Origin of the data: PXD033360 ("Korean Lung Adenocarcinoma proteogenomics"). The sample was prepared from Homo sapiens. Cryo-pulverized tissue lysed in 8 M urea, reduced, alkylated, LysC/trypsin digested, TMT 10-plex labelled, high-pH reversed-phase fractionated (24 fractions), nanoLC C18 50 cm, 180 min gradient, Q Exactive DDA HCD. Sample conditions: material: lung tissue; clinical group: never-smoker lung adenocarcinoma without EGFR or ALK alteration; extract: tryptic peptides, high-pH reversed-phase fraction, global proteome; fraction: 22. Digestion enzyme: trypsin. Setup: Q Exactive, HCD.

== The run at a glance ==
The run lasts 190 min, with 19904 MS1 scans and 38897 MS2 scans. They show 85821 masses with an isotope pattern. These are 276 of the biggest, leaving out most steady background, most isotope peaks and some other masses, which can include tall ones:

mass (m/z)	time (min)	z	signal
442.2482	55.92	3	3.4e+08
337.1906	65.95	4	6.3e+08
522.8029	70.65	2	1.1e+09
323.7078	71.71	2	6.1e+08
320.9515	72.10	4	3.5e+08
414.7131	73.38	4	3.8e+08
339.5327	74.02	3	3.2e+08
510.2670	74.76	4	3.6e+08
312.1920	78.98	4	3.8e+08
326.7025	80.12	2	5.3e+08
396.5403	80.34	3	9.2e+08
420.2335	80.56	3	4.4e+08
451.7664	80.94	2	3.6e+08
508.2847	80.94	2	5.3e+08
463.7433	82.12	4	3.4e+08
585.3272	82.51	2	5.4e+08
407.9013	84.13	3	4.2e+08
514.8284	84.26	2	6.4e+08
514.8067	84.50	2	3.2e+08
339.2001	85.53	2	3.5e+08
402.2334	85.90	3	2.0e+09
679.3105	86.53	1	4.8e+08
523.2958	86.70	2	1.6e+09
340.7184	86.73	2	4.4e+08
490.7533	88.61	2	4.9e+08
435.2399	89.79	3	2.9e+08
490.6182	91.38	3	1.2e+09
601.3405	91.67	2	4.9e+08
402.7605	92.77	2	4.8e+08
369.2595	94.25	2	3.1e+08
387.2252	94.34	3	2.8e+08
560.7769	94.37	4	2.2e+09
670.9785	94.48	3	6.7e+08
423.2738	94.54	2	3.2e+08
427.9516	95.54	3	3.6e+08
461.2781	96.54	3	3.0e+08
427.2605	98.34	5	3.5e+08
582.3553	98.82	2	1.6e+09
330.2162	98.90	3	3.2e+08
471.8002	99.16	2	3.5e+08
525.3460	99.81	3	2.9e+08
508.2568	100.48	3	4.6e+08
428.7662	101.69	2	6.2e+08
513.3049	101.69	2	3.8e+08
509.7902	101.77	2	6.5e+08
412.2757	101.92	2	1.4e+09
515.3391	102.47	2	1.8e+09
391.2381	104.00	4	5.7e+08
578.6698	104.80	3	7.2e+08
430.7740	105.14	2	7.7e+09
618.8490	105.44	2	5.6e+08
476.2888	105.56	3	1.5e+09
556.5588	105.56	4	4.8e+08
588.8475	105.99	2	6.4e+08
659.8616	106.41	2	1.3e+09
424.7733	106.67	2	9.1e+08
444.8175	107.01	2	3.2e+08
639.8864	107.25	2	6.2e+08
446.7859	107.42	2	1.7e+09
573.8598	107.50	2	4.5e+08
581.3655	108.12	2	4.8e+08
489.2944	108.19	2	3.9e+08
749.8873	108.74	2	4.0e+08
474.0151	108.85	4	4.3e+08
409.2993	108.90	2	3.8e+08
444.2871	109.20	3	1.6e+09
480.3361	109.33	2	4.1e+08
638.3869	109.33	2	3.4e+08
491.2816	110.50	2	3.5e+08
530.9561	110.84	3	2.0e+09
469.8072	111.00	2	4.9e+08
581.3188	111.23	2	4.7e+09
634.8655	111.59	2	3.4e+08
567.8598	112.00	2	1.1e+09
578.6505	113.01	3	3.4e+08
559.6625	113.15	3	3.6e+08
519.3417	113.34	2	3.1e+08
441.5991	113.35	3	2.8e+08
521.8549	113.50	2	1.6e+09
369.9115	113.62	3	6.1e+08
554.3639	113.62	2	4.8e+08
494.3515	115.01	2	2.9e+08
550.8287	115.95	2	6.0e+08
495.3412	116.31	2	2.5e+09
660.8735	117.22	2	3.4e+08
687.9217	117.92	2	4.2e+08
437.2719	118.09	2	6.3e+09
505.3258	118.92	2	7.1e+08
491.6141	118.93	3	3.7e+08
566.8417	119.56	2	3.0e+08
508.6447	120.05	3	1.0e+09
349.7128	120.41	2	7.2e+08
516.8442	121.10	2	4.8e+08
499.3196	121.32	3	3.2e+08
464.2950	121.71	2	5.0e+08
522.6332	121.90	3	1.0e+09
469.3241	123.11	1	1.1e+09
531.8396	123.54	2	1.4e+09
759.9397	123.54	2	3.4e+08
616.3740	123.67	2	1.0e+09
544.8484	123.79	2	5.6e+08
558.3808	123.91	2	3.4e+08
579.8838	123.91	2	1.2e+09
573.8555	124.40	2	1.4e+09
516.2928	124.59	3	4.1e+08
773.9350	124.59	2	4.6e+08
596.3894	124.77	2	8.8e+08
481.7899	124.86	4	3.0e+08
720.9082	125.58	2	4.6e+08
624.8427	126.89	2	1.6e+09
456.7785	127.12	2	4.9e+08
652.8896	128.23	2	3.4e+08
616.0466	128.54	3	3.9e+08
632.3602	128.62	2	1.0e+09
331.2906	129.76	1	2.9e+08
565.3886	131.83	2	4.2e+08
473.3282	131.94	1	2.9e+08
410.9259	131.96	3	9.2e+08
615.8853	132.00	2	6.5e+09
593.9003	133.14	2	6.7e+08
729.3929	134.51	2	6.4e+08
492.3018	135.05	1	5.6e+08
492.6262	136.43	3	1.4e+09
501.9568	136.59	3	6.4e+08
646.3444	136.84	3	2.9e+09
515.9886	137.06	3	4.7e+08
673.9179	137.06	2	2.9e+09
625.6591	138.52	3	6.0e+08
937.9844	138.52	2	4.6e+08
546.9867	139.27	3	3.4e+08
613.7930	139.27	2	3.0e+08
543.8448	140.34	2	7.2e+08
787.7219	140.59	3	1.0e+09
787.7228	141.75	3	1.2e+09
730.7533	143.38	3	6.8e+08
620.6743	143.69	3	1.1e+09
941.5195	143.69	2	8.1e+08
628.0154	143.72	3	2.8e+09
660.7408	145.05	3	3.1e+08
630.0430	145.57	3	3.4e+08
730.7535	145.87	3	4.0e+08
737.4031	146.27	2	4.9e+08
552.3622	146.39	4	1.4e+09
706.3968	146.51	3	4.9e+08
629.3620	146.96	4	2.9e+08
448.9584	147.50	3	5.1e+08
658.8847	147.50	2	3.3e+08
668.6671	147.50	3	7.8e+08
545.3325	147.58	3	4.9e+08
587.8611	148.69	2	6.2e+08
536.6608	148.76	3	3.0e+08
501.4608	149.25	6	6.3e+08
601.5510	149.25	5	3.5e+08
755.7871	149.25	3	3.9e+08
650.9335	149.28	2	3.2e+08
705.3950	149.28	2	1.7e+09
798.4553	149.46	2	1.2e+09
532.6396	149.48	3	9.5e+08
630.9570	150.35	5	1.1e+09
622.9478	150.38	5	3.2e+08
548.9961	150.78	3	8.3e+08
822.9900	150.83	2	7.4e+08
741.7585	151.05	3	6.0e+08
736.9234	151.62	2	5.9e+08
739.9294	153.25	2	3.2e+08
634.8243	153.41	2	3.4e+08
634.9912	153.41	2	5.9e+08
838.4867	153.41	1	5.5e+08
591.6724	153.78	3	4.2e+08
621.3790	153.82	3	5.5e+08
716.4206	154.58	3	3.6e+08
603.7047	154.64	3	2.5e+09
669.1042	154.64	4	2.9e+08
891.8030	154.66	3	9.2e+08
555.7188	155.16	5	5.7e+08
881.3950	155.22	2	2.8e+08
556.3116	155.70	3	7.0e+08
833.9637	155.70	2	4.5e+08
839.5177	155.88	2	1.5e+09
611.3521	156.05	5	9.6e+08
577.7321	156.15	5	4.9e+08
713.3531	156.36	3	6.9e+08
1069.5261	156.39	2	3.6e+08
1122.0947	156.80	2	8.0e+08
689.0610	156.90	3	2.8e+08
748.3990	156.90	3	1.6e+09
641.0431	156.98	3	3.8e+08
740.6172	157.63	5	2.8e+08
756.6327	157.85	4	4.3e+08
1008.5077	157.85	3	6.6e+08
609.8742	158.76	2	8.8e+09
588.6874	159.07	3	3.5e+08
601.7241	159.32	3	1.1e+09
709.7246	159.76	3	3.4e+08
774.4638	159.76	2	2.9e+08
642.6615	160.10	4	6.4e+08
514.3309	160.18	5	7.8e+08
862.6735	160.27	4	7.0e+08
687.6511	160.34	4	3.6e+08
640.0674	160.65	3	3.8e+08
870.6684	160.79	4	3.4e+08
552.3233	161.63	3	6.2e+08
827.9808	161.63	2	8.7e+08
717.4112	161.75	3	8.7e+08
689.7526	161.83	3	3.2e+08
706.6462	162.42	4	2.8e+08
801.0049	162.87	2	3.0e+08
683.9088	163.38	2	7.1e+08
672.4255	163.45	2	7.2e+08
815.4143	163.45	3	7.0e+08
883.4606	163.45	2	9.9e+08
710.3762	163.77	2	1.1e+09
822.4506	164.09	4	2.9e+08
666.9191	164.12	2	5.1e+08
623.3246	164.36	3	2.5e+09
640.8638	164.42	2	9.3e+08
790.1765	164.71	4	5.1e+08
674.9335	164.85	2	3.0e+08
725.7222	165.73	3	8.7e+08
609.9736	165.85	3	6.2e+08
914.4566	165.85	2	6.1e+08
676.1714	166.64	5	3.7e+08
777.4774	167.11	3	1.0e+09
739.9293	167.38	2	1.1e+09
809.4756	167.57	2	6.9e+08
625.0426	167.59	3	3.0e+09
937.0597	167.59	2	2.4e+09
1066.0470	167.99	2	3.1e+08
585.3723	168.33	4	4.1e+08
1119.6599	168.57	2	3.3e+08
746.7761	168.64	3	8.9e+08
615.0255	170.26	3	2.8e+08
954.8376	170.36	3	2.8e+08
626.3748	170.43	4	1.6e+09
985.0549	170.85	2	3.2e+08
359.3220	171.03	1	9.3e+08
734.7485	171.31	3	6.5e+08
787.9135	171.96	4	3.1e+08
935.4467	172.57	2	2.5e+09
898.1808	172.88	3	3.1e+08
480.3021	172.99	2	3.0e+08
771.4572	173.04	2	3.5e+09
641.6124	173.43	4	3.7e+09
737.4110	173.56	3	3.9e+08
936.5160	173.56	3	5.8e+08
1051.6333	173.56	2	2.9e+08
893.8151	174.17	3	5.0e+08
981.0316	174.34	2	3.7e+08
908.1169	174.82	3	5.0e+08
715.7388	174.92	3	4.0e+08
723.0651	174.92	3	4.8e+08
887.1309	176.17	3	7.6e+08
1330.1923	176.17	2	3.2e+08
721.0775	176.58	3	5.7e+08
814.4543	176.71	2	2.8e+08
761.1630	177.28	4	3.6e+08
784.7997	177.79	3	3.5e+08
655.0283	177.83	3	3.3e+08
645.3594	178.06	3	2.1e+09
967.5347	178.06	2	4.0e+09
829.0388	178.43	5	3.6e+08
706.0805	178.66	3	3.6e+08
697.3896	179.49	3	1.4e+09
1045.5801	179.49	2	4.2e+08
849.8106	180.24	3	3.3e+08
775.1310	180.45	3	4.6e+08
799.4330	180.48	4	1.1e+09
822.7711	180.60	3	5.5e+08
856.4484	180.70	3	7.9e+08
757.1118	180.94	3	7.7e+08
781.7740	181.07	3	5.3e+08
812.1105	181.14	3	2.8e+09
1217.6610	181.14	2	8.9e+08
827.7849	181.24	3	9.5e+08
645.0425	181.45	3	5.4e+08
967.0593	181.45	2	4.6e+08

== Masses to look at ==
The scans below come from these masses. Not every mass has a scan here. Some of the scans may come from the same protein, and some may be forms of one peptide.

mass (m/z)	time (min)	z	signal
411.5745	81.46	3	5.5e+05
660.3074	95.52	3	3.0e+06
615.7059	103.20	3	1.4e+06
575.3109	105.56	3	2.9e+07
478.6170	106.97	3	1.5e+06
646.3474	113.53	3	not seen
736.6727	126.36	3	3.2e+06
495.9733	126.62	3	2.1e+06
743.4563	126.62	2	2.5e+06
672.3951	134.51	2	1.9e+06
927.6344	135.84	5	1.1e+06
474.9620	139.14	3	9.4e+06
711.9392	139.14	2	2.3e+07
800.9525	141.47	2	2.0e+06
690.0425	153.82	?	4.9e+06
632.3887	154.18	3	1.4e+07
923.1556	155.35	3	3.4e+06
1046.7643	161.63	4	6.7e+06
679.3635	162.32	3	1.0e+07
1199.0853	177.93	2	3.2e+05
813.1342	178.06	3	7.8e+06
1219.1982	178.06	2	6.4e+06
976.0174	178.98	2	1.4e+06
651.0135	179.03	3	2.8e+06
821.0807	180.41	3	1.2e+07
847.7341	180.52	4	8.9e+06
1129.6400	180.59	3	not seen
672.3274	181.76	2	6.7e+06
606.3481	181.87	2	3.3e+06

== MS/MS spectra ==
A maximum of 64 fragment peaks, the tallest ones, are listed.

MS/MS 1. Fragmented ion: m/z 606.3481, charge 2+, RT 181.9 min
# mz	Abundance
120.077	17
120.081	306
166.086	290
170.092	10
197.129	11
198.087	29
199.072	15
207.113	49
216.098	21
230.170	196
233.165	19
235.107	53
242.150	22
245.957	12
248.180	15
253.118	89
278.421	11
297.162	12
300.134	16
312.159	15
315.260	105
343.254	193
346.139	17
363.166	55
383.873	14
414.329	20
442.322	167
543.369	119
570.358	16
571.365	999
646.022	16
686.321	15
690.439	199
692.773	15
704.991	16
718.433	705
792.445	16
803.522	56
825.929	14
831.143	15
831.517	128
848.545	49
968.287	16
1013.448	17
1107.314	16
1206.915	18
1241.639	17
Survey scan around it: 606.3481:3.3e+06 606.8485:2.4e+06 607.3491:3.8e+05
Match: (+229.16)-IVEFLQSF, probability 99%
From: Sarcoplasmic/endoplasmic reticulum calcium ATPase 2 (ATP2A2, P16615)
Matched peaks: 120.08 (immonium F), 166.09 (y1), 198.09 (QS-H2O internal), 216.10 (QS internal), 230.17 (whole tag), 235.11 (y2-H2O), 242.15 (LQ internal), 253.12 (y2), 315.26 (a1), 343.25 (b1), 363.17 (y3-H2O), 414.33 (a2), 442.32 (b2), 543.37 (a3), 571.37 (b3), 690.44 (a4), 718.43 (b4), 803.52 (a5), 831.52 (b5)

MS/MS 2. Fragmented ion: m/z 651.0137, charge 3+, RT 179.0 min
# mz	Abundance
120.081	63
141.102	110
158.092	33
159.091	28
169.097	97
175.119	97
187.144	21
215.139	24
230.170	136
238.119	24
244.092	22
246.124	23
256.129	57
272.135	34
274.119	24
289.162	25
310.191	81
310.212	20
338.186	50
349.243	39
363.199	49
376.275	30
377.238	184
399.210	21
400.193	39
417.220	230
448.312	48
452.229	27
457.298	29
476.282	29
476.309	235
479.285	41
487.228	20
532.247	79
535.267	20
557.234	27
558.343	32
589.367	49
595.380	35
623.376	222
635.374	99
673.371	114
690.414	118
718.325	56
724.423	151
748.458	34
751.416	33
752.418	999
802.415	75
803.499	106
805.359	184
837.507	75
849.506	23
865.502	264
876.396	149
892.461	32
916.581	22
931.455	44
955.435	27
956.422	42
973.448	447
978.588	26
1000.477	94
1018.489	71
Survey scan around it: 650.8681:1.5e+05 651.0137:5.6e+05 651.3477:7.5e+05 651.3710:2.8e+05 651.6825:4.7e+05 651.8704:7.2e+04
Match: (+229.16)-FVFEIIPASWDQNR, probability 99%
From: Rho GTPase-activating protein 25 (ARHGAP25, P42331)
Matched peaks: 120.08 (immonium F), 141.10 (PA-CO internal), 158.09 (y1-NH3), 159.09 (immonium W), 169.10 (PA internal), 175.12 (y1), 230.17 (whole tag), 238.12 (PAS-H2O internal), 244.09 (DQ internal), 246.12 (SW-CO internal), 256.13 (PAS internal), 272.14 (y2-NH3), 274.12 (SW internal), 289.16 (y2), 349.24 (a1), 377.24 (b1), 399.21 (y3-H2O), 400.19 (y3-NH3), 417.22 (y3), 448.31 (a2), 476.31 (b2), 487.23 (y8^2+), 532.25 (y4), 557.23 (PASWD internal), 595.38 (a3), 623.38 (b3), 718.33 (y5), 724.42 (a4), 752.42 (b4), 805.36 (y6), 837.51 (a5), 865.50 (b5), 876.40 (y7), 955.44 (y8-H2O), 956.42 (y8-NH3), 973.45 (y8), 978.59 (b6)

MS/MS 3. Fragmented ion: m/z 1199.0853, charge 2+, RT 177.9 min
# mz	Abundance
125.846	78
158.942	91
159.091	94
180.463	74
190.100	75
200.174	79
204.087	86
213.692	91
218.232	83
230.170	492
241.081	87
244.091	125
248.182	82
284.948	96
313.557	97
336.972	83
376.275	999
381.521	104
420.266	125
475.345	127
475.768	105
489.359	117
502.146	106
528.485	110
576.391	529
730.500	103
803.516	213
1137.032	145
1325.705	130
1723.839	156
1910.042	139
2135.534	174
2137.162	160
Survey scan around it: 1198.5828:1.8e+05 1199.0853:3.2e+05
Match: unidentified

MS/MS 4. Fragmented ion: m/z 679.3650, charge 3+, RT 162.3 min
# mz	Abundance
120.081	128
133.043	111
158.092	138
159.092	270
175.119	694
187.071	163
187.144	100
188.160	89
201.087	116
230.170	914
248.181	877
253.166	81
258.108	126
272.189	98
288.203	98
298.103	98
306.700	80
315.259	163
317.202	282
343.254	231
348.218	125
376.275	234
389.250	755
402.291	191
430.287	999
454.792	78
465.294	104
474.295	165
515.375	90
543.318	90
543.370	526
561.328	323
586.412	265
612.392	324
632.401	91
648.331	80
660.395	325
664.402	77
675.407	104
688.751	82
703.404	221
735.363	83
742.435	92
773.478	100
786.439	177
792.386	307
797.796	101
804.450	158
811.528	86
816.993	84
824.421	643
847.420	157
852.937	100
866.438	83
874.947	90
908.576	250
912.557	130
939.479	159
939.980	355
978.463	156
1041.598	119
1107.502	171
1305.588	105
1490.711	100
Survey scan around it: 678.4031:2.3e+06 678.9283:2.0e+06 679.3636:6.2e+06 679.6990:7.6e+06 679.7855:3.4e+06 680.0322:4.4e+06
Match: (+229.16)-IMSVIREWGSGSDTLR, probability 99%
From: Sarcoplasmic/endoplasmic reticulum calcium ATPase 2 (ATP2A2, P16615)
Matched peaks: 158.09 (y1-NH3), 159.09 (immonium W), 175.12 (y1), 230.17 (whole tag), 288.20 (y2), 315.26 (a1), 343.25 (b1), 389.25 (y3), 465.29 (b6^2+), 474.30 (b2), 543.32 (b3-H2O), 561.33 (b3), 632.40 (a4), 648.33 (y6), 660.40 (b4), 735.36 (y7), 773.48 (b5), 792.39 (y8), 824.42 (b13^2+), 847.42 (y15^2+), 866.44 (b14-NH3^2+), 874.95 (b14^2+), 912.56 (b6-NH3), 978.46 (y9), 1041.60 (b7-NH3), 1107.50 (y10)

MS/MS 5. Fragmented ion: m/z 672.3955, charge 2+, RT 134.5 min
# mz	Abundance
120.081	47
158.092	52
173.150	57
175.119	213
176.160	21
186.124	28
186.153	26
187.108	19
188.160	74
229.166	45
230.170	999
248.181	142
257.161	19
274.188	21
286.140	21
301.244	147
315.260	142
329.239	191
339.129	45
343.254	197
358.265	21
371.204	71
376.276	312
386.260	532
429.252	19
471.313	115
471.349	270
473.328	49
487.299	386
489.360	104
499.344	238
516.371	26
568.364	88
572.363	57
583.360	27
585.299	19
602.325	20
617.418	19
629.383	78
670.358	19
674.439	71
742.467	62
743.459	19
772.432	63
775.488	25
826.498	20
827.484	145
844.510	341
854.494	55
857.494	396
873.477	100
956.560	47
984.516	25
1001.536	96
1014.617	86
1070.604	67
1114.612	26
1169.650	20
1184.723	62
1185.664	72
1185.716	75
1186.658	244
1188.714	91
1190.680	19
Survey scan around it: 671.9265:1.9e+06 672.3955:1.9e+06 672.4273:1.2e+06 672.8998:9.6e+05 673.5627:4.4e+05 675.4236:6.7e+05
Match: (+229.16)-LQTGLDVNVR, probability 99%
From: Ubiquitin carboxyl-terminal hydrolase MINDY-2 (MINDY2, Q8NBR6)
Matched peaks: 158.09 (y1-NH3), 175.12 (y1), 230.17 (whole tag), 257.16 (y2-NH3), 274.19 (y2), 286.14 (GLD internal), 315.26 (a1), 343.25 (b1), 371.20 (y3-NH3), 471.31 (b2), 487.30 (y4), 572.36 (b3), 585.30 (y5-NH3), 602.33 (y5), 629.38 (b4), 742.47 (b5), 772.43 (y7), 857.49 (b6), 873.48 (y8), 956.56 (b7), 984.52 (y9-NH3), 1001.54 (y9), 1070.60 (b8)

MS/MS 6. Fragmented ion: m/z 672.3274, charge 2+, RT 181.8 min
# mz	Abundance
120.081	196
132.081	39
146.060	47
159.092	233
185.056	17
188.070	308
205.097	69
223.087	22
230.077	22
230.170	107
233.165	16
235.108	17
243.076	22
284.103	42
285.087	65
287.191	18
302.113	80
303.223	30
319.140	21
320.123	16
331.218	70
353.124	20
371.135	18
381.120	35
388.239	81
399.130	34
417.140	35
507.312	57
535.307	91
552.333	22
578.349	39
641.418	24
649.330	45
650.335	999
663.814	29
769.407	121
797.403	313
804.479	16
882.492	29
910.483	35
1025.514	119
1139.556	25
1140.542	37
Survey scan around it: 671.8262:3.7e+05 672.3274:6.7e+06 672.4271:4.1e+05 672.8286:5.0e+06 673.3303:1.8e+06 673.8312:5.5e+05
Match: (+229.16)-TGFDFLDNW, probability 99%
From: Uncharacterized protein C1orf198 (C1orf198, Q9H425)
Matched peaks: 120.08 (immonium F), 159.09 (immonium W), 205.10 (y1), 230.08 (DN internal), 230.17 (whole tag), 302.11 (y2-NH3), 303.22 (a1), 319.14 (y2), 320.12 (GFD internal), 331.22 (b1), 388.24 (b2), 417.14 (y3-NH3), 507.31 (a3), 535.31 (b3), 650.34 (b4), 663.81 (prec-NH3^2+), 769.41 (a5), 797.40 (b5), 882.49 (a6), 910.48 (b6), 1025.51 (b7), 1139.56 (b8)

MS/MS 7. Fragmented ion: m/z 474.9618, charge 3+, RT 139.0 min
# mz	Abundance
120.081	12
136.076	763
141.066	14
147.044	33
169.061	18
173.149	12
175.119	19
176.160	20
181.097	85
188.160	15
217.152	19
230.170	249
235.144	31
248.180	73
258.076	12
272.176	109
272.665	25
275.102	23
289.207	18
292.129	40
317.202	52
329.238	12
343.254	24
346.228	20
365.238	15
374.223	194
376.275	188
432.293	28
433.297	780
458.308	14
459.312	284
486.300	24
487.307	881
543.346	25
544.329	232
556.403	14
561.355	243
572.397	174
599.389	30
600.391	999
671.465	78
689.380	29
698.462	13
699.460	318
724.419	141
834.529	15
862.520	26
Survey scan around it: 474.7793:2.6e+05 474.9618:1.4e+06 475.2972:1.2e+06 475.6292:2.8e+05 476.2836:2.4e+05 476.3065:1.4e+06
Match: (+229.16)-SGLLVYQGK(+229.16), probability 99%
From: NADH-cytochrome b5 reductase 3 (CYB5R3, P00387)
Matched peaks: 136.08 (immonium Y), 217.15 (y2^2+), 230.17 (whole tag), 272.67 (y3-NH3^2+), 289.21 (a1), 292.13 (YQ internal), 317.20 (b1), 346.23 (a2), 374.22 (b2), 376.28 (y1), 433.30 (y2), 459.31 (a3), 487.31 (b3), 543.35 (y3-H2O), 544.33 (y3-NH3), 561.36 (y3), 572.40 (a4), 600.39 (b4), 671.47 (a5), 699.46 (b5), 724.42 (y4), 834.53 (a6), 862.52 (b6)

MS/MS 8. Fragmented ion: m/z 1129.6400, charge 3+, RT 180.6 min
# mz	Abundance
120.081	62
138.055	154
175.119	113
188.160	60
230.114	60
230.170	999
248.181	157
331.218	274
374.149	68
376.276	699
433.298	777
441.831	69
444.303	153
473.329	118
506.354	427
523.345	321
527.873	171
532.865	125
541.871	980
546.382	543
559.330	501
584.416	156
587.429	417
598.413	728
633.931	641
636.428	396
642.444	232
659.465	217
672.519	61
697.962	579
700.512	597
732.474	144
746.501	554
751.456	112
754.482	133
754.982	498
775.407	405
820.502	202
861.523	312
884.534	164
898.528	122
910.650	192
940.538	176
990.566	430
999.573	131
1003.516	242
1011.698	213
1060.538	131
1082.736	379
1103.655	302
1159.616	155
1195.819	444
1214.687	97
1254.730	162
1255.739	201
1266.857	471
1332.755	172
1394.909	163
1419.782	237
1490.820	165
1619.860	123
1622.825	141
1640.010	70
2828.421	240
Match: (+229.16)-K(+229.16)LPLTALAQNMQEASTQLEDSLLGK(+229.16), probability 99%
From: Rho GTPase-activating protein 17 (ARHGAP17, Q68EM7)
Matched peaks: 230.11 (TQ internal), 230.17 (whole tag), 374.15 (QNM internal), 376.28 (y1), 433.30 (y2), 506.35 (b5^2+), 532.87 (b6-H2O^2+), 541.87 (b6^2+), 546.38 (y3), 587.43 (b1), 598.41 (b7^2+), 633.93 (b8^2+), 642.44 (y4-NH3), 659.47 (y4), 672.52 (a2), 697.96 (b9^2+), 700.51 (b2), 746.50 (y5), 754.98 (b10^2+), 820.50 (b11^2+), 861.52 (y6), 884.53 (b12^2+), 910.65 (b4), 940.54 (b13-NH3^2+), 990.57 (y7), 1011.70 (b5), 1082.74 (b6), 1103.66 (y8), 1195.82 (b7), 1214.69 (y9-NH3), 1266.86 (b8), 1332.76 (y10), 1394.91 (b9), 1419.78 (y11), 1490.82 (y12), 1619.86 (y13), 1640.01 (b11)

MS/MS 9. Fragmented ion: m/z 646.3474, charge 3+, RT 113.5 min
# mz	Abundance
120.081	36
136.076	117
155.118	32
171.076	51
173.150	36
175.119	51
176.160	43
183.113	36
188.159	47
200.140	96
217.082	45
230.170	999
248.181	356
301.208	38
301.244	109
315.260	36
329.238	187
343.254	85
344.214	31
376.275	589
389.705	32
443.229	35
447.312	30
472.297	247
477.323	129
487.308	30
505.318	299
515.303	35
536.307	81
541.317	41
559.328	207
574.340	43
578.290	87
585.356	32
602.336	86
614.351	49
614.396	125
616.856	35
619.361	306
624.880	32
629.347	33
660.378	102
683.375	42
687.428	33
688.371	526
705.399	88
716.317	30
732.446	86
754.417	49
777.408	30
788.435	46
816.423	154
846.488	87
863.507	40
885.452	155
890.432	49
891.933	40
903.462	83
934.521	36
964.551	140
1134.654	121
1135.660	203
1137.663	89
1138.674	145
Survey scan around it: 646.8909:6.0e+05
Match: unassigned
Several fragments fit a peptide of similar m/z: (+229.16)-VTGSLETK(+229.16), charge 2, m/z 646.90; its peaks: 376.28 (y1), 477.32 (y2), 487.31 (b3), 574.34 (b4), 687.43 (b5), 863.51 (y6), 964.55 (y7)

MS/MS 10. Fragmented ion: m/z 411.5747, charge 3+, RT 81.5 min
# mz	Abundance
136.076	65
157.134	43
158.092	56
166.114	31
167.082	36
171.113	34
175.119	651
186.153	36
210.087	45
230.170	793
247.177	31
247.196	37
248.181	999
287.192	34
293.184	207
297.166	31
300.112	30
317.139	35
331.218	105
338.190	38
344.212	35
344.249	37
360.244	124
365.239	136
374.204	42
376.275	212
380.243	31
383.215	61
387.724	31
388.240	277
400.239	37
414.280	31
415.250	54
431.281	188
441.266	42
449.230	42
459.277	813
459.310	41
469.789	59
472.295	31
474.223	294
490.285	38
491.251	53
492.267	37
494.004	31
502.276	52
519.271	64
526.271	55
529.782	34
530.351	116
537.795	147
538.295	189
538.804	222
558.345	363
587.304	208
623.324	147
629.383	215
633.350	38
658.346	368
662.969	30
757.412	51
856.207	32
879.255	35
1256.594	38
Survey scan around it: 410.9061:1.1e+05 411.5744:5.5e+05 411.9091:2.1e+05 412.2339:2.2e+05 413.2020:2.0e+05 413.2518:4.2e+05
Match: (+229.16)-GTAVAIC(+57.02)RR, probability 99%
From: Sarcoplasmic/endoplasmic reticulum calcium ATPase 2 (ATP2A2, P16615) (or a close relative)
Matched peaks: 158.09 (y1-NH3), 166.11 (y2^2+), 171.11 (AV internal), 175.12 (y1), 230.17 (whole tag), 287.19 (b1), 317.14 (C(+57.02)R internal), 331.22 (y2), 338.19 (y5^2+), 360.24 (a2), 387.72 (y6^2+), 388.24 (b2), 431.28 (a3), 441.27 (b3-H2O), 459.28 (b3), 474.22 (y3-NH3), 491.25 (y3), 530.35 (a4), 558.35 (b4), 587.30 (y4-NH3), 629.38 (b5), 658.35 (y5-NH3), 757.41 (y6-NH3)

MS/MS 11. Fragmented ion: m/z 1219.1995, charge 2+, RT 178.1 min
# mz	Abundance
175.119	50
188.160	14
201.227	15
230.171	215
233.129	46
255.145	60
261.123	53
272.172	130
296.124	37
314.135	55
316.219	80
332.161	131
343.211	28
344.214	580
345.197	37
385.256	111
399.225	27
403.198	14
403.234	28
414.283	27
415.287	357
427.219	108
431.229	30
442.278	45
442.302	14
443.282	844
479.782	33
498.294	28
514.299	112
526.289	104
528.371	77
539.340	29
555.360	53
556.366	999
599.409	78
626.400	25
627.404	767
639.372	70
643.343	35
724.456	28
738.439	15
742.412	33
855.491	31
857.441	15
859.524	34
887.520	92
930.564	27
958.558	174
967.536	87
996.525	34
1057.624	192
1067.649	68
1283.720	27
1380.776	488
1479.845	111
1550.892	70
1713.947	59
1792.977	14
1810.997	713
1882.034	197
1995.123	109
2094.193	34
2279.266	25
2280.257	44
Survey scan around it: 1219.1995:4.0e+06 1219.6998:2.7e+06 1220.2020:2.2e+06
Match: (+229.16)-NVLAPYAVPSELVLVEEIPR, probability 99%
From: Malonate--CoA ligase ACSF3, mitochondrial (ACSF3, Q4G176)
Matched peaks: 175.12 (y1), 230.17 (whole tag), 233.13 (PY-CO internal), 255.15 (y2-NH3), 261.12 (PY internal), 272.17 (y2), 296.12 (PSE-H2O internal), 314.14 (PSE internal), 316.22 (a1), 332.16 (APY internal), 344.21 (b1), 385.26 (y3), 403.20 (APYA internal), 415.29 (a2), 427.22 (PSEL internal), 431.23 (PYAV internal), 443.28 (b2), 514.30 (y4), 526.29 (PSELV internal), 528.37 (a3), 539.34 (b3-NH3), 556.37 (b3), 599.41 (a4), 627.40 (b4), 639.37 (PSELVL internal), 643.34 (y5), 724.46 (b5), 742.41 (y6), 855.49 (y7), 859.52 (a6), 887.52 (b6), 930.56 (a7), 958.56 (b7), 1057.62 (b8), 1067.65 (y9), 1283.72 (y11), 1380.78 (y12), 1479.85 (y13), 1550.89 (y14), 1713.95 (y15), 1792.98 (y16-H2O), 1811.00 (y16), 1882.03 (y17), 1995.12 (y18), 2094.19 (y19)

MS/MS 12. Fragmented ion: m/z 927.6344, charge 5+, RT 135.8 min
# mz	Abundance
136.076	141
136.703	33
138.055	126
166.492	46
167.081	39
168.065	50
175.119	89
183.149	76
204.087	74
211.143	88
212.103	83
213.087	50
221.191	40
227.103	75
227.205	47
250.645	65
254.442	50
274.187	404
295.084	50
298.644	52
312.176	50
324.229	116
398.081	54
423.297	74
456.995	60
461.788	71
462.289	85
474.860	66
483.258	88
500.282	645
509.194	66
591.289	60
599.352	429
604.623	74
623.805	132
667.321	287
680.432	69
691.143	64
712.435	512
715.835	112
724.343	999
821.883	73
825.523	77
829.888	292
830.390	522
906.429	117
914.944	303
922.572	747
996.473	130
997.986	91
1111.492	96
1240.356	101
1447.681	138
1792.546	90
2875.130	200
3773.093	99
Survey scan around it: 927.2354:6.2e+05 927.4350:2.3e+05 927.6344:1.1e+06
Match: (+229.16)-VRAEGQSC(+57.02)ESNPNLGYPC(+57.02)NHVM(+15.99)LSC(+57.02)C(+57.02)EGEEPLIVPEVR picked at isotope +2, probability 75%; or (+229.16)-VRAEGQSC(+57.02)ESNPNLGYP(+15.99)C(+57.02)NHVMLSC(+57.02)C(+57.02)EGEEPLIVPEVR picked at isotope +2, probability 10%
From: Fibulin-2 (FBLN2, P98095)
Matched peaks for the leading candidate: 136.08 (immonium Y), 175.12 (y1), 183.15 (PL-CO internal), 211.14 (PL internal), 212.10 (NP internal), 227.10 (EP internal), 250.65 (y4^2+), 274.19 (y2), 324.23 (PLI internal), 423.30 (PLIV internal), 461.79 (y8^2+), 462.29 (y8^2+ isotope), 483.26 (y4-NH3), 500.28 (y4), 509.19 (PC(+57.02)NH internal), 599.35 (y5), 623.81 (b9^2+), 667.32 (b10^2+), 712.44 (y6), 715.84 (b11-NH3^2+), 724.34 (b11^2+), 825.52 (y7), 829.89 (b13^2+), 830.39 (b13^2+ isotope), 906.43 (b15-NH3^2+), 914.94 (b15^2+), 922.57 (y8), 996.47 (b16^2+), 1447.68 (b11)

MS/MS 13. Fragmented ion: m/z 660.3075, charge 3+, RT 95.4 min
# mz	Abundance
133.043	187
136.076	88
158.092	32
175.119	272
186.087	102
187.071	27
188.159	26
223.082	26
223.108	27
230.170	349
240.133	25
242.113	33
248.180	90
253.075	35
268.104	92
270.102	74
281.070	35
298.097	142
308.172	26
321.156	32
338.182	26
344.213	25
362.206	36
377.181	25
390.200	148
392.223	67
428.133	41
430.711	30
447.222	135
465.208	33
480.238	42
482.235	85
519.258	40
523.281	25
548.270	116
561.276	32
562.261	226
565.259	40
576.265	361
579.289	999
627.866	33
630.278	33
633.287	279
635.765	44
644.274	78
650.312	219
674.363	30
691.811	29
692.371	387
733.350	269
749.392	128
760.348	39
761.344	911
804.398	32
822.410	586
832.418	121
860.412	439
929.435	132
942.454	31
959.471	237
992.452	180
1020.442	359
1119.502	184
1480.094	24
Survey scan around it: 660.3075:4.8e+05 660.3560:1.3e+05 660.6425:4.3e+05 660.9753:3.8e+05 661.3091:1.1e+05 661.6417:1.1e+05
Match: not identified

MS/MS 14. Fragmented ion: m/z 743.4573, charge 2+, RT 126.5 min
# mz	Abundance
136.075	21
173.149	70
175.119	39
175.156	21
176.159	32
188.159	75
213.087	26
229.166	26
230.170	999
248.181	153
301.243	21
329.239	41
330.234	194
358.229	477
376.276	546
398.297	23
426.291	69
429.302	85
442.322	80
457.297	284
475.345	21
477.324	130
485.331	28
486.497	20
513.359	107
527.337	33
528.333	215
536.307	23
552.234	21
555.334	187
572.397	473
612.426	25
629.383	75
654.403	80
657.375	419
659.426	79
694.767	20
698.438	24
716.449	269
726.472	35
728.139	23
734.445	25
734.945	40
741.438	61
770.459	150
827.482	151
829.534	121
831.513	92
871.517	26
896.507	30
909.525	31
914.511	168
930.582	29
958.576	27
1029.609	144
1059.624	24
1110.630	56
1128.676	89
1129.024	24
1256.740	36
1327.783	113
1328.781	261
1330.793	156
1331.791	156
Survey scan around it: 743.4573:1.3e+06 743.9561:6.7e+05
Match: (+229.16)-QVAELGSPVK(+229.16), probability 99%
From: Spondin-1 (SPON1, Q9HCB6)
Matched peaks: 230.17 (whole tag), 330.23 (a1), 358.23 (b1), 376.28 (y1), 429.30 (a2), 457.30 (b2), 475.35 (y2), 528.33 (b3), 572.40 (y3), 629.38 (a4), 657.38 (b4), 659.43 (y4), 698.44 (y5-H2O), 716.45 (y5), 734.45 (prec-H2O^2+), 734.95 (prec-NH3^2+), 770.46 (b5), 827.48 (b6), 829.53 (y6), 896.51 (b7-H2O), 914.51 (b7), 958.58 (y7), 1029.61 (y8), 1110.63 (b9), 1128.68 (y9)

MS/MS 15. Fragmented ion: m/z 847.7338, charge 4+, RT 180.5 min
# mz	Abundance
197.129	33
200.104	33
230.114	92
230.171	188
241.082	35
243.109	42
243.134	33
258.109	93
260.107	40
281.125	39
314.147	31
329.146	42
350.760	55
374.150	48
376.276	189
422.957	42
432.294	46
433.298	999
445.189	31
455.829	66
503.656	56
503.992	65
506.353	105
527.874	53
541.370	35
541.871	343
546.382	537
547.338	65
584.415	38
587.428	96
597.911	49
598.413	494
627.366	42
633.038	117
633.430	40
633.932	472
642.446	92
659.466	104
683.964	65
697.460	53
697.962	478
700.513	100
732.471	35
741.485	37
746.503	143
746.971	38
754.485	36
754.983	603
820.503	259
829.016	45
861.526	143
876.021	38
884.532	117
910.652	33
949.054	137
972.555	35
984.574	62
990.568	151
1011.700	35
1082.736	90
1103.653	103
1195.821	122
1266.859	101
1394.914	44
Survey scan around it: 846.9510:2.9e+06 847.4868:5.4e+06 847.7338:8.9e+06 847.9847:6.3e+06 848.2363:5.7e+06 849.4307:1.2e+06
Match: (+229.16)-K(+229.16)LPLTALAQNMQEASTQLEDSLLGK(+229.16) picked at isotope +1, probability 95%
From: Rho GTPase-activating protein 17 (ARHGAP17, Q68EM7)
Matched peaks: 200.10 (AQ internal), 230.11 (TQ internal), 230.17 (whole tag), 243.11 (QN internal), 243.13 (LE internal), 258.11 (QE internal), 260.11 (MQ internal), 314.15 (AQN internal), 329.15 (QEA internal), 350.76 (b2^2+), 374.15 (QNM internal), 376.28 (y1), 433.30 (y2), 445.19 (AQNM internal), 455.83 (b4^2+), 506.35 (b5^2+), 541.87 (b6^2+), 546.38 (y3), 587.43 (b1), 598.41 (b7^2+), 633.93 (b8^2+), 642.45 (y4-NH3), 659.47 (y4), 697.96 (b9^2+), 700.51 (b2), 746.50 (y5), 754.98 (b10^2+), 820.50 (b11^2+), 861.53 (y6), 876.02 (b12-NH3^2+), 884.53 (b12^2+), 910.65 (b4), 949.05 (b13^2+), 972.56 (y7-H2O), 984.57 (b14^2+), 990.57 (y7), 1011.70 (b5), 1082.74 (b6), 1103.65 (y8), 1195.82 (b7), 1266.86 (b8), 1394.91 (b9)

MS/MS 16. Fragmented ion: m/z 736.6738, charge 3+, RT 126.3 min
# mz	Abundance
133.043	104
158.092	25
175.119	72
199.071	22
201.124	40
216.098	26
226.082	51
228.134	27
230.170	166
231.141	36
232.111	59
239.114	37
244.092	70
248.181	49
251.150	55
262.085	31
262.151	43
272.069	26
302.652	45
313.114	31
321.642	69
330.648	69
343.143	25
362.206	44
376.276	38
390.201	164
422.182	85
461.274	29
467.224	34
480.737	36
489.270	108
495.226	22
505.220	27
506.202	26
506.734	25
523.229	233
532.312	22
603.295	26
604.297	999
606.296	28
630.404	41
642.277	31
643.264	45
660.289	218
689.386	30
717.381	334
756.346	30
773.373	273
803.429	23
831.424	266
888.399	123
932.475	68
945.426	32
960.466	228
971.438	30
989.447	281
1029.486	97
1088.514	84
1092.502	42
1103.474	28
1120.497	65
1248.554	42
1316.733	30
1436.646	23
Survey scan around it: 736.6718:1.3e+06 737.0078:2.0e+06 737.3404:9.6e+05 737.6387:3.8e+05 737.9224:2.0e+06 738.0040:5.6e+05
Match: (+229.16)-C(+57.02)VDINEC(+57.02)VTDLHTC(+57.02)SR, probability 99%
From: a variant or close relative of Fibulin-2 (FBLN2, P98095)
Matched peaks: 133.04 (immonium C(cam)), 158.09 (y1-NH3), 175.12 (y1), 201.12 (VT internal), 216.10 (NE-CO internal), 226.08 (NE-H2O internal), 228.13 (IN internal), 230.17 (whole tag), 239.11 (HT internal), 244.09 (NE internal), 251.15 (LH internal), 262.09 (TC(+57.02) internal), 262.15 (y2), 321.64 (y5-H2O^2+), 330.65 (y5^2+), 362.21 (a1), 390.20 (b1), 422.18 (y3), 461.27 (a2), 467.22 (TDLH internal), 489.27 (b2), 495.23 (y8^2+), 505.22 (y4-H2O), 506.20 (y4-NH3), 523.23 (y4), 604.30 (b3), 642.28 (y5-H2O), 643.26 (y5-NH3), 660.29 (y5), 689.39 (a4), 717.38 (b4), 756.35 (y6-NH3), 773.37 (y6), 803.43 (a5), 831.42 (b5), 888.40 (y7), 932.48 (a6), 960.47 (b6), 971.44 (y8-H2O), 989.45 (y8), 1088.51 (y9), 1092.50 (a7), 1103.47 (b7-NH3), 1120.50 (b7), 1248.55 (y10)

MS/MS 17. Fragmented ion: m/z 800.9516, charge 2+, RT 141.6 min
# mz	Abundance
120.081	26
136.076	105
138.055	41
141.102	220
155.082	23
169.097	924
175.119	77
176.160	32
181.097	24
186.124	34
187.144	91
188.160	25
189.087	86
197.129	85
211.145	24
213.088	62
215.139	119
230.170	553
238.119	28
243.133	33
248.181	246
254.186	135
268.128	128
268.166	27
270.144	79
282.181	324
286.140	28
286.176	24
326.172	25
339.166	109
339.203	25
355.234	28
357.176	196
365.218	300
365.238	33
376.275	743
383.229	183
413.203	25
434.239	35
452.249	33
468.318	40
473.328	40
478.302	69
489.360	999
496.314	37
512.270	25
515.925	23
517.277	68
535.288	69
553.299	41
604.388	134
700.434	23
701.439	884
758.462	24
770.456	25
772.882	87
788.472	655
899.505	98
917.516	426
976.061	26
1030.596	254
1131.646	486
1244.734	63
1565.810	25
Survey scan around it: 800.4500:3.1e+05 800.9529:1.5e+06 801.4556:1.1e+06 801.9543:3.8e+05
Match: STPAITLESPDIK(+229.16), probability 99%
From: NADH-cytochrome b5 reductase 3 (CYB5R3, P00387)
Matched peaks: 141.10 (PA-CO internal), 169.10 (PA internal), 187.14 (IT-CO internal), 189.09 (b2), 197.13 (IT-H2O internal), 213.09 (PD internal), 215.14 (IT internal), 230.17 (whole tag), 243.13 (LE internal), 268.13 (b3-H2O), 268.17 (AIT-H2O internal), 270.14 (TPA internal), 282.18 (PAI internal), 286.14 (b3), 286.18 (AIT internal), 326.17 (PDI internal), 339.17 (b4-H2O), 357.18 (b4), 376.28 (y1), 383.23 (TPAI internal), 413.20 (SPDI internal), 452.25 (b5-H2O), 489.36 (y2), 496.31 (PAITL internal), 553.30 (b6-H2O), 604.39 (y3), 701.44 (y4), 770.46 (y5-H2O), 788.47 (y5), 899.51 (y6-H2O), 917.52 (y6), 1030.60 (y7), 1131.65 (y8), 1244.73 (y9)

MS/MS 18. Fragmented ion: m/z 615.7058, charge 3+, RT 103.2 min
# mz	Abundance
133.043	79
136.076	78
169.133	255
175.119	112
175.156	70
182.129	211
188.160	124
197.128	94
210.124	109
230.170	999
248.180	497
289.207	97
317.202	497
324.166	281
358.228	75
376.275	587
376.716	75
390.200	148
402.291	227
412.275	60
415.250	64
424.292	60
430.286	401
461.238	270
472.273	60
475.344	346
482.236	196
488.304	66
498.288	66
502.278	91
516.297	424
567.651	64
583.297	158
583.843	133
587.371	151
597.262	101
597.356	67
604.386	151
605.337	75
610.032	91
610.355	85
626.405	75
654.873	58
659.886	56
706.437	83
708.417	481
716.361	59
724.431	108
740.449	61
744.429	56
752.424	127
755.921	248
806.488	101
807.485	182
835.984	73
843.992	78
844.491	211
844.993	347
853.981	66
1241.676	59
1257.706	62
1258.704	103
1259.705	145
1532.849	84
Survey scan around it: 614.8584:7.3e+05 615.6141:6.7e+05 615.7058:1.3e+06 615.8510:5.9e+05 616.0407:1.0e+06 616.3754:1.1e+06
Match: (+229.16)-SIPVNEENK(+229.16)K(+229.16), probability 99%
From: E3 ubiquitin-protein ligase SMURF2 (SMURF2, Q9HAU4)
Matched peaks: 230.17 (whole tag), 289.21 (a1), 317.20 (b1), 376.28 (y1), 402.29 (a2), 412.28 (b2-H2O), 424.29 (y3^2+), 430.29 (b2), 610.03 (prec-NH3^3+), 610.36 (y6^2+), 626.41 (b4), 659.89 (y7^2+), 708.42 (y8^2+), 740.45 (b5)

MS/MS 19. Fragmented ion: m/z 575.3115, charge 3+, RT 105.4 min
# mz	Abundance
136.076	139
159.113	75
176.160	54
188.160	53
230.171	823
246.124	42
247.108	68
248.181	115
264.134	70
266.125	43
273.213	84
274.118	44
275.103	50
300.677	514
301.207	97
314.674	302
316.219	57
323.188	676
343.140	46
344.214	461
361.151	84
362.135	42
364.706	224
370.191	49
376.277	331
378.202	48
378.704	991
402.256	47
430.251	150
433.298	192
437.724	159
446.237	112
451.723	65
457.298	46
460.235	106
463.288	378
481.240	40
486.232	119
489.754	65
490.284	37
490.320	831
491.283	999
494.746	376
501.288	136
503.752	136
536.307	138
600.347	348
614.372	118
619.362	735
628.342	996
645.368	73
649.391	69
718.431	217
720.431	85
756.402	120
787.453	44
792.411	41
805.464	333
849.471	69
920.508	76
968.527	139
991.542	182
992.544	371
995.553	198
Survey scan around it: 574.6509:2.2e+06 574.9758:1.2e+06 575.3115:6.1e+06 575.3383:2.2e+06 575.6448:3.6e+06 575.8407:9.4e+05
Match: (+229.16)-NFHQYSVEGGK(+229.16), probability 99%
From: Protein S100-A14 (S100A14, Q9HCY8)
Matched peaks: 136.08 (immonium Y), 230.17 (whole tag), 266.13 (HQ internal), 314.67 (b3^2+), 316.22 (a1), 344.21 (b1), 370.19 (b4-NH3^2+), 376.28 (y1), 378.70 (b4^2+), 433.30 (y2), 451.72 (b5-NH3^2+), 460.24 (b5^2+), 463.29 (a2), 490.32 (y3), 491.28 (b2), 494.75 (b6-H2O^2+), 503.75 (b6^2+), 600.35 (a3), 619.36 (y4), 628.34 (b3), 718.43 (y5), 756.40 (b4), 787.45 (y6-H2O), 805.46 (y6), 968.53 (y7)

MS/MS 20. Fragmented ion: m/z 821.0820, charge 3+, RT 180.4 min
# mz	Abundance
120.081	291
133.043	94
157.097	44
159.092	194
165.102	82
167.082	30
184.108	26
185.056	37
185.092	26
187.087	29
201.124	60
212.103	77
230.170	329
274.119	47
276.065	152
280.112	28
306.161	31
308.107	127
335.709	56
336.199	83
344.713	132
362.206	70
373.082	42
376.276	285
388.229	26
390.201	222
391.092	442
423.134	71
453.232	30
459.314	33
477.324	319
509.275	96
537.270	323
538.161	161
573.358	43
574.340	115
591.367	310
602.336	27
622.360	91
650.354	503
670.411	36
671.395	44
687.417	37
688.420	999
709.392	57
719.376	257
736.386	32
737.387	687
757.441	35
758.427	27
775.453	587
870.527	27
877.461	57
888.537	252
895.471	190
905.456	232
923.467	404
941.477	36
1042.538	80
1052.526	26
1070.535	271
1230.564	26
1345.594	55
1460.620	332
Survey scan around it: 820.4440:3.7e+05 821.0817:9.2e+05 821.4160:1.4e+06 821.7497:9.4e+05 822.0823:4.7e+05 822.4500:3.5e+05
Match: (+229.16)-C(+57.02)FLSWFC(+57.02)DDILSPNTK(+229.16), probability 99%
From: DNA dC->dU-editing enzyme APOBEC-3C (APOBEC3C, Q9NRW3)
Matched peaks: 120.08 (immonium F), 133.04 (immonium C(cam)), 157.10 (SP-CO internal), 159.09 (immonium W), 167.08 (SP-H2O internal), 184.11 (PN-CO internal), 185.09 (SP internal), 201.12 (LS internal), 212.10 (PN internal), 230.17 (whole tag), 274.12 (SW internal), 276.07 (C(+57.02)D internal), 280.11 (FC(+57.02)-CO internal), 308.11 (FC(+57.02) internal), 335.71 (y4-H2O^2+), 336.20 (y4-NH3^2+), 344.71 (y4^2+), 362.21 (a1), 376.28 (y1), 388.23 (y5^2+), 390.20 (b1), 391.09 (C(+57.02)DD internal), 423.13 (FC(+57.02)D internal), 459.31 (y2-H2O), 477.32 (y2), 509.28 (a2), 537.27 (b2), 538.16 (FC(+57.02)DD internal), 573.36 (y3-H2O), 574.34 (y3-NH3), 591.37 (y3), 622.36 (a3), 650.35 (b3), 670.41 (y4-H2O), 671.40 (y4-NH3), 688.42 (y4), 709.39 (a4), 719.38 (b4-H2O), 737.39 (b4), 757.44 (y5-H2O), 758.43 (y5-NH3), 775.45 (y5), 870.53 (y6-H2O), 888.54 (y6), 895.47 (a5), 905.46 (b5-H2O), 923.47 (b5), 1042.54 (a6), 1052.53 (b6-H2O), 1070.54 (b6), 1230.56 (b7), 1345.59 (b8), 1460.62 (b9)

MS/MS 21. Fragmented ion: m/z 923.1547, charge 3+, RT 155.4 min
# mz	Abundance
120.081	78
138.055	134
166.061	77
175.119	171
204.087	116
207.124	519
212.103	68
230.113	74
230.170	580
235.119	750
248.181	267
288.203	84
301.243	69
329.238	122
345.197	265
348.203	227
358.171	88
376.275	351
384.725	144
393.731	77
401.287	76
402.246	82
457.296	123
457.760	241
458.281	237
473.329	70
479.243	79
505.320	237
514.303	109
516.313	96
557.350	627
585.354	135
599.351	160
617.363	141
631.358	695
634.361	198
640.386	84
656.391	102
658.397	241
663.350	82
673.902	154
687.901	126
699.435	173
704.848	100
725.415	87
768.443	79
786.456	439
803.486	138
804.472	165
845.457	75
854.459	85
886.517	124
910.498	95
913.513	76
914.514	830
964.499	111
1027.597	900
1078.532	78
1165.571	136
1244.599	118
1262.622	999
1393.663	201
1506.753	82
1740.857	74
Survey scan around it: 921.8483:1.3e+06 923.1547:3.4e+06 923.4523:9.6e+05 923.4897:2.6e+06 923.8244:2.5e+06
Match: (+229.16)-DLVTQQLPHLMPSNC(+57.02)GLEEK(+229.16), probability 99%
From: Protein S100-A14 (S100A14, Q9HCY8)
Matched peaks: 207.12 (PH-CO internal), 212.10 (TQ-H2O internal), 230.11 (TQ internal), 230.17 (whole tag), 235.12 (PH internal), 345.20 (b1), 348.20 (LPH internal), 358.17 (TQQ internal), 376.28 (y1), 393.73 (y5-H2O^2+), 458.28 (b2), 479.24 (PHLM internal), 505.32 (y2), 557.35 (b3), 631.36 (b9^2+), 634.36 (y3), 640.39 (b4-H2O), 658.40 (b4), 687.90 (b10^2+), 768.44 (b5-H2O), 786.46 (b5), 804.47 (y5), 845.46 (b13^2+), 886.52 (a6), 914.51 (b6), 964.50 (y6), 1027.60 (b7), 1078.53 (y7), 1165.57 (y8), 1262.62 (y9), 1393.66 (y10), 1506.75 (y11), 1740.86 (y13)

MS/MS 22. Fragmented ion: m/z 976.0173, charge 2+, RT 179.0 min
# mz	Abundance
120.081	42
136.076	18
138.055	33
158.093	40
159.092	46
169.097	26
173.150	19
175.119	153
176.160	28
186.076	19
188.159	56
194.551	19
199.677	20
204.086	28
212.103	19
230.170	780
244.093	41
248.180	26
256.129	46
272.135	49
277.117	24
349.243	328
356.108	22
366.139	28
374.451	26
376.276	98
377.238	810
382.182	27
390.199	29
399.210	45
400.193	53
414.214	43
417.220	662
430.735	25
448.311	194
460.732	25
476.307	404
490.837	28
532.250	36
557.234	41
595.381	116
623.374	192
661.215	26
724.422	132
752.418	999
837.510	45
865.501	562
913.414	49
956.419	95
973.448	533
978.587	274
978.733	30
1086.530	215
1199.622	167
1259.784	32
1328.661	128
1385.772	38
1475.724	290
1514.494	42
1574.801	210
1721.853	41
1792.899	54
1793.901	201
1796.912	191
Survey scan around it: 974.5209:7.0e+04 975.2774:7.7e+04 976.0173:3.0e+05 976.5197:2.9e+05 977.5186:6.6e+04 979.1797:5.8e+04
Same neutral mass as scan 2, in a different charge state and at about the same time. The peaks in common include that scan's b3, b4, b5, b6, y1, y3, y4 and y8.
Match: (+229.16)-FVFEIIPASWDQNR, probability 99%
From: Rho GTPase-activating protein 25 (ARHGAP25, P42331)
Matched peaks: 120.08 (immonium F), 158.09 (y1-NH3), 159.09 (immonium W), 169.10 (PA internal), 175.12 (y1), 230.17 (whole tag), 244.09 (DQ internal), 256.13 (PAS internal), 272.14 (y2-NH3), 277.12 (FE internal), 349.24 (a1), 377.24 (b1), 390.20 (FEI internal), 399.21 (y3-H2O), 400.19 (y3-NH3), 417.22 (y3), 448.31 (a2), 476.31 (b2), 532.25 (y4), 557.23 (PASWD internal), 595.38 (a3), 623.37 (b3), 724.42 (a4), 752.42 (b4), 837.51 (a5), 865.50 (b5), 956.42 (y8-NH3), 973.45 (y8), 978.59 (b6), 1086.53 (y9), 1199.62 (y10), 1328.66 (y11), 1475.72 (y12), 1574.80 (y13)

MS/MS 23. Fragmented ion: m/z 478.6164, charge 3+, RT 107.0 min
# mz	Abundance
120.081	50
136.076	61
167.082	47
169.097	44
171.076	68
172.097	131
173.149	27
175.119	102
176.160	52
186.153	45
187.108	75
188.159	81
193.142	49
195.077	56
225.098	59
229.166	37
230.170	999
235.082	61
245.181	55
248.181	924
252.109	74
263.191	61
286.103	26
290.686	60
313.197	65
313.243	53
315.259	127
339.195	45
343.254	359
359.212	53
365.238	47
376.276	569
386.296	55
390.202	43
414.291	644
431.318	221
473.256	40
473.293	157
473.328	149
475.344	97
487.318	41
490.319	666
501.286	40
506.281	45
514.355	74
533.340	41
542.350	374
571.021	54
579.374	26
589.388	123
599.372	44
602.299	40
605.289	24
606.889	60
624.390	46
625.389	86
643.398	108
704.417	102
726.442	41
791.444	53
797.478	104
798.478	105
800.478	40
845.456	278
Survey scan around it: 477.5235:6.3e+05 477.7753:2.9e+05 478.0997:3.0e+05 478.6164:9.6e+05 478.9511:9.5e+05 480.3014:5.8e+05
Match: (+229.16)-LAQTSDVNK(+229.16), probability 99%
From: Rho GTPase-activating protein 17 (ARHGAP17, Q68EM7)
Matched peaks: 230.17 (whole tag), 315.26 (a1), 343.25 (b1), 376.28 (y1), 386.30 (a2), 414.29 (b2), 473.29 (y2-NH3), 490.32 (y2), 514.36 (a3), 542.35 (b3), 589.39 (y3), 625.39 (b4-H2O), 643.40 (b4), 704.42 (y4), 791.44 (y5), 845.46 (b6)

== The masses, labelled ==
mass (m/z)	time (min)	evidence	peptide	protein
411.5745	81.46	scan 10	(+229.16)-GTAVAIC(+57.02)RR	ATP2A2 (or a close relative)
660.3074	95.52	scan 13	unassigned	-
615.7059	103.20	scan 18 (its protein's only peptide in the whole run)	(+229.16)-SIPVNEENK(+229.16)K(+229.16)	SMURF2 (rests on one peptide)
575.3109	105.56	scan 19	(+229.16)-NFHQYSVEGGK(+229.16)	S100A14
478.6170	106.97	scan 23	(+229.16)-LAQTSDVNK(+229.16)	ARHGAP17
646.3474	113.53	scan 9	unassigned	-
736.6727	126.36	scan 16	(+229.16)-C(+57.02)VDINEC(+57.02)VTDLHTC(+57.02)SR	a variant or close relative of FBLN2
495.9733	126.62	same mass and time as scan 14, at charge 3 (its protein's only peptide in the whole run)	(+229.16)-QVAELGSPVK(+229.16)	SPON1 (rests on one peptide)
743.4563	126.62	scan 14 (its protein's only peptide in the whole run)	(+229.16)-QVAELGSPVK(+229.16)	SPON1 (rests on one peptide)
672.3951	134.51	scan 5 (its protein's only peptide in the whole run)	(+229.16)-LQTGLDVNVR	MINDY2 (rests on one peptide)
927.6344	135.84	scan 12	(+229.16)-VRAEGQSC(+57.02)ESNPNLGYPC(+57.02)NHVM(+15.99)LSC(+57.02)C(+57.02)EGEEPLIVPEVR picked at isotope +2 (site uncertain)	FBLN2
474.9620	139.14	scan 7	(+229.16)-SGLLVYQGK(+229.16)	CYB5R3
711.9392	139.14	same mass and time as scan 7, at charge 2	(+229.16)-SGLLVYQGK(+229.16)	CYB5R3
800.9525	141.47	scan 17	STPAITLESPDIK(+229.16)	CYB5R3
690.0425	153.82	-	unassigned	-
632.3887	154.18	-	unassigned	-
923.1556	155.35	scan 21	(+229.16)-DLVTQQLPHLMPSNC(+57.02)GLEEK(+229.16)	S100A14
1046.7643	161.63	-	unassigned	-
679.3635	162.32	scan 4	(+229.16)-IMSVIREWGSGSDTLR	ATP2A2
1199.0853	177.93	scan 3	unassigned	-
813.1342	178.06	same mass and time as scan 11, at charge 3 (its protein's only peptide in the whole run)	(+229.16)-NVLAPYAVPSELVLVEEIPR	ACSF3 (rests on one peptide)
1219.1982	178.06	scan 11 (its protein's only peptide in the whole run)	(+229.16)-NVLAPYAVPSELVLVEEIPR	ACSF3 (rests on one peptide)
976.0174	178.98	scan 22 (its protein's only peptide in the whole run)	(+229.16)-FVFEIIPASWDQNR	ARHGAP25 (rests on one peptide)
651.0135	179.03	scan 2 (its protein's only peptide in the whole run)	(+229.16)-FVFEIIPASWDQNR	ARHGAP25 (rests on one peptide)
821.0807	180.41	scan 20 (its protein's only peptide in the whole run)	(+229.16)-C(+57.02)FLSWFC(+57.02)DDILSPNTK(+229.16)	APOBEC3C (rests on one peptide)
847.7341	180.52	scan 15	(+229.16)-K(+229.16)LPLTALAQNMQEASTQLEDSLLGK(+229.16) picked at isotope +1	ARHGAP17
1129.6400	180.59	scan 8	(+229.16)-K(+229.16)LPLTALAQNMQEASTQLEDSLLGK(+229.16)	ARHGAP17
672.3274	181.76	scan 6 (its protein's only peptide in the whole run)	(+229.16)-TGFDFLDNW	C1orf198 (rests on one peptide)
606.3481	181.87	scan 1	(+229.16)-IVEFLQSF	ATP2A2

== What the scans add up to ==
- Scans 1, 4 and 10: 3 peptides of Sarcoplasmic/endoplasmic reticulum calcium ATPase 2 (ATP2A2, P16615). These scans cover residues 544-559, 629-637 and 686-693 of its 1042 residues. 1 of the peptides could also come from a close relative.
- Scans 7 and 17: 2 peptides of NADH-cytochrome b5 reductase 3 (CYB5R3, P00387). These scans cover residues 30-42 and 146-154 of its 301 residues.
- Scans 8, 15 and 23: 2 peptides of Rho GTPase-activating protein 17 (ARHGAP17, Q68EM7). These scans cover residues 68-92 and 385-393 of its 881 residues.
- Scans 12 and 16: 2 peptides of Fibulin-2 (FBLN2, P98095) or of its close relatives.
- Scans 19 and 21: 2 peptides of Protein S100-A14 (S100A14, Q9HCY8). These scans cover residues 28-38 and 48-67 of its 104 residues.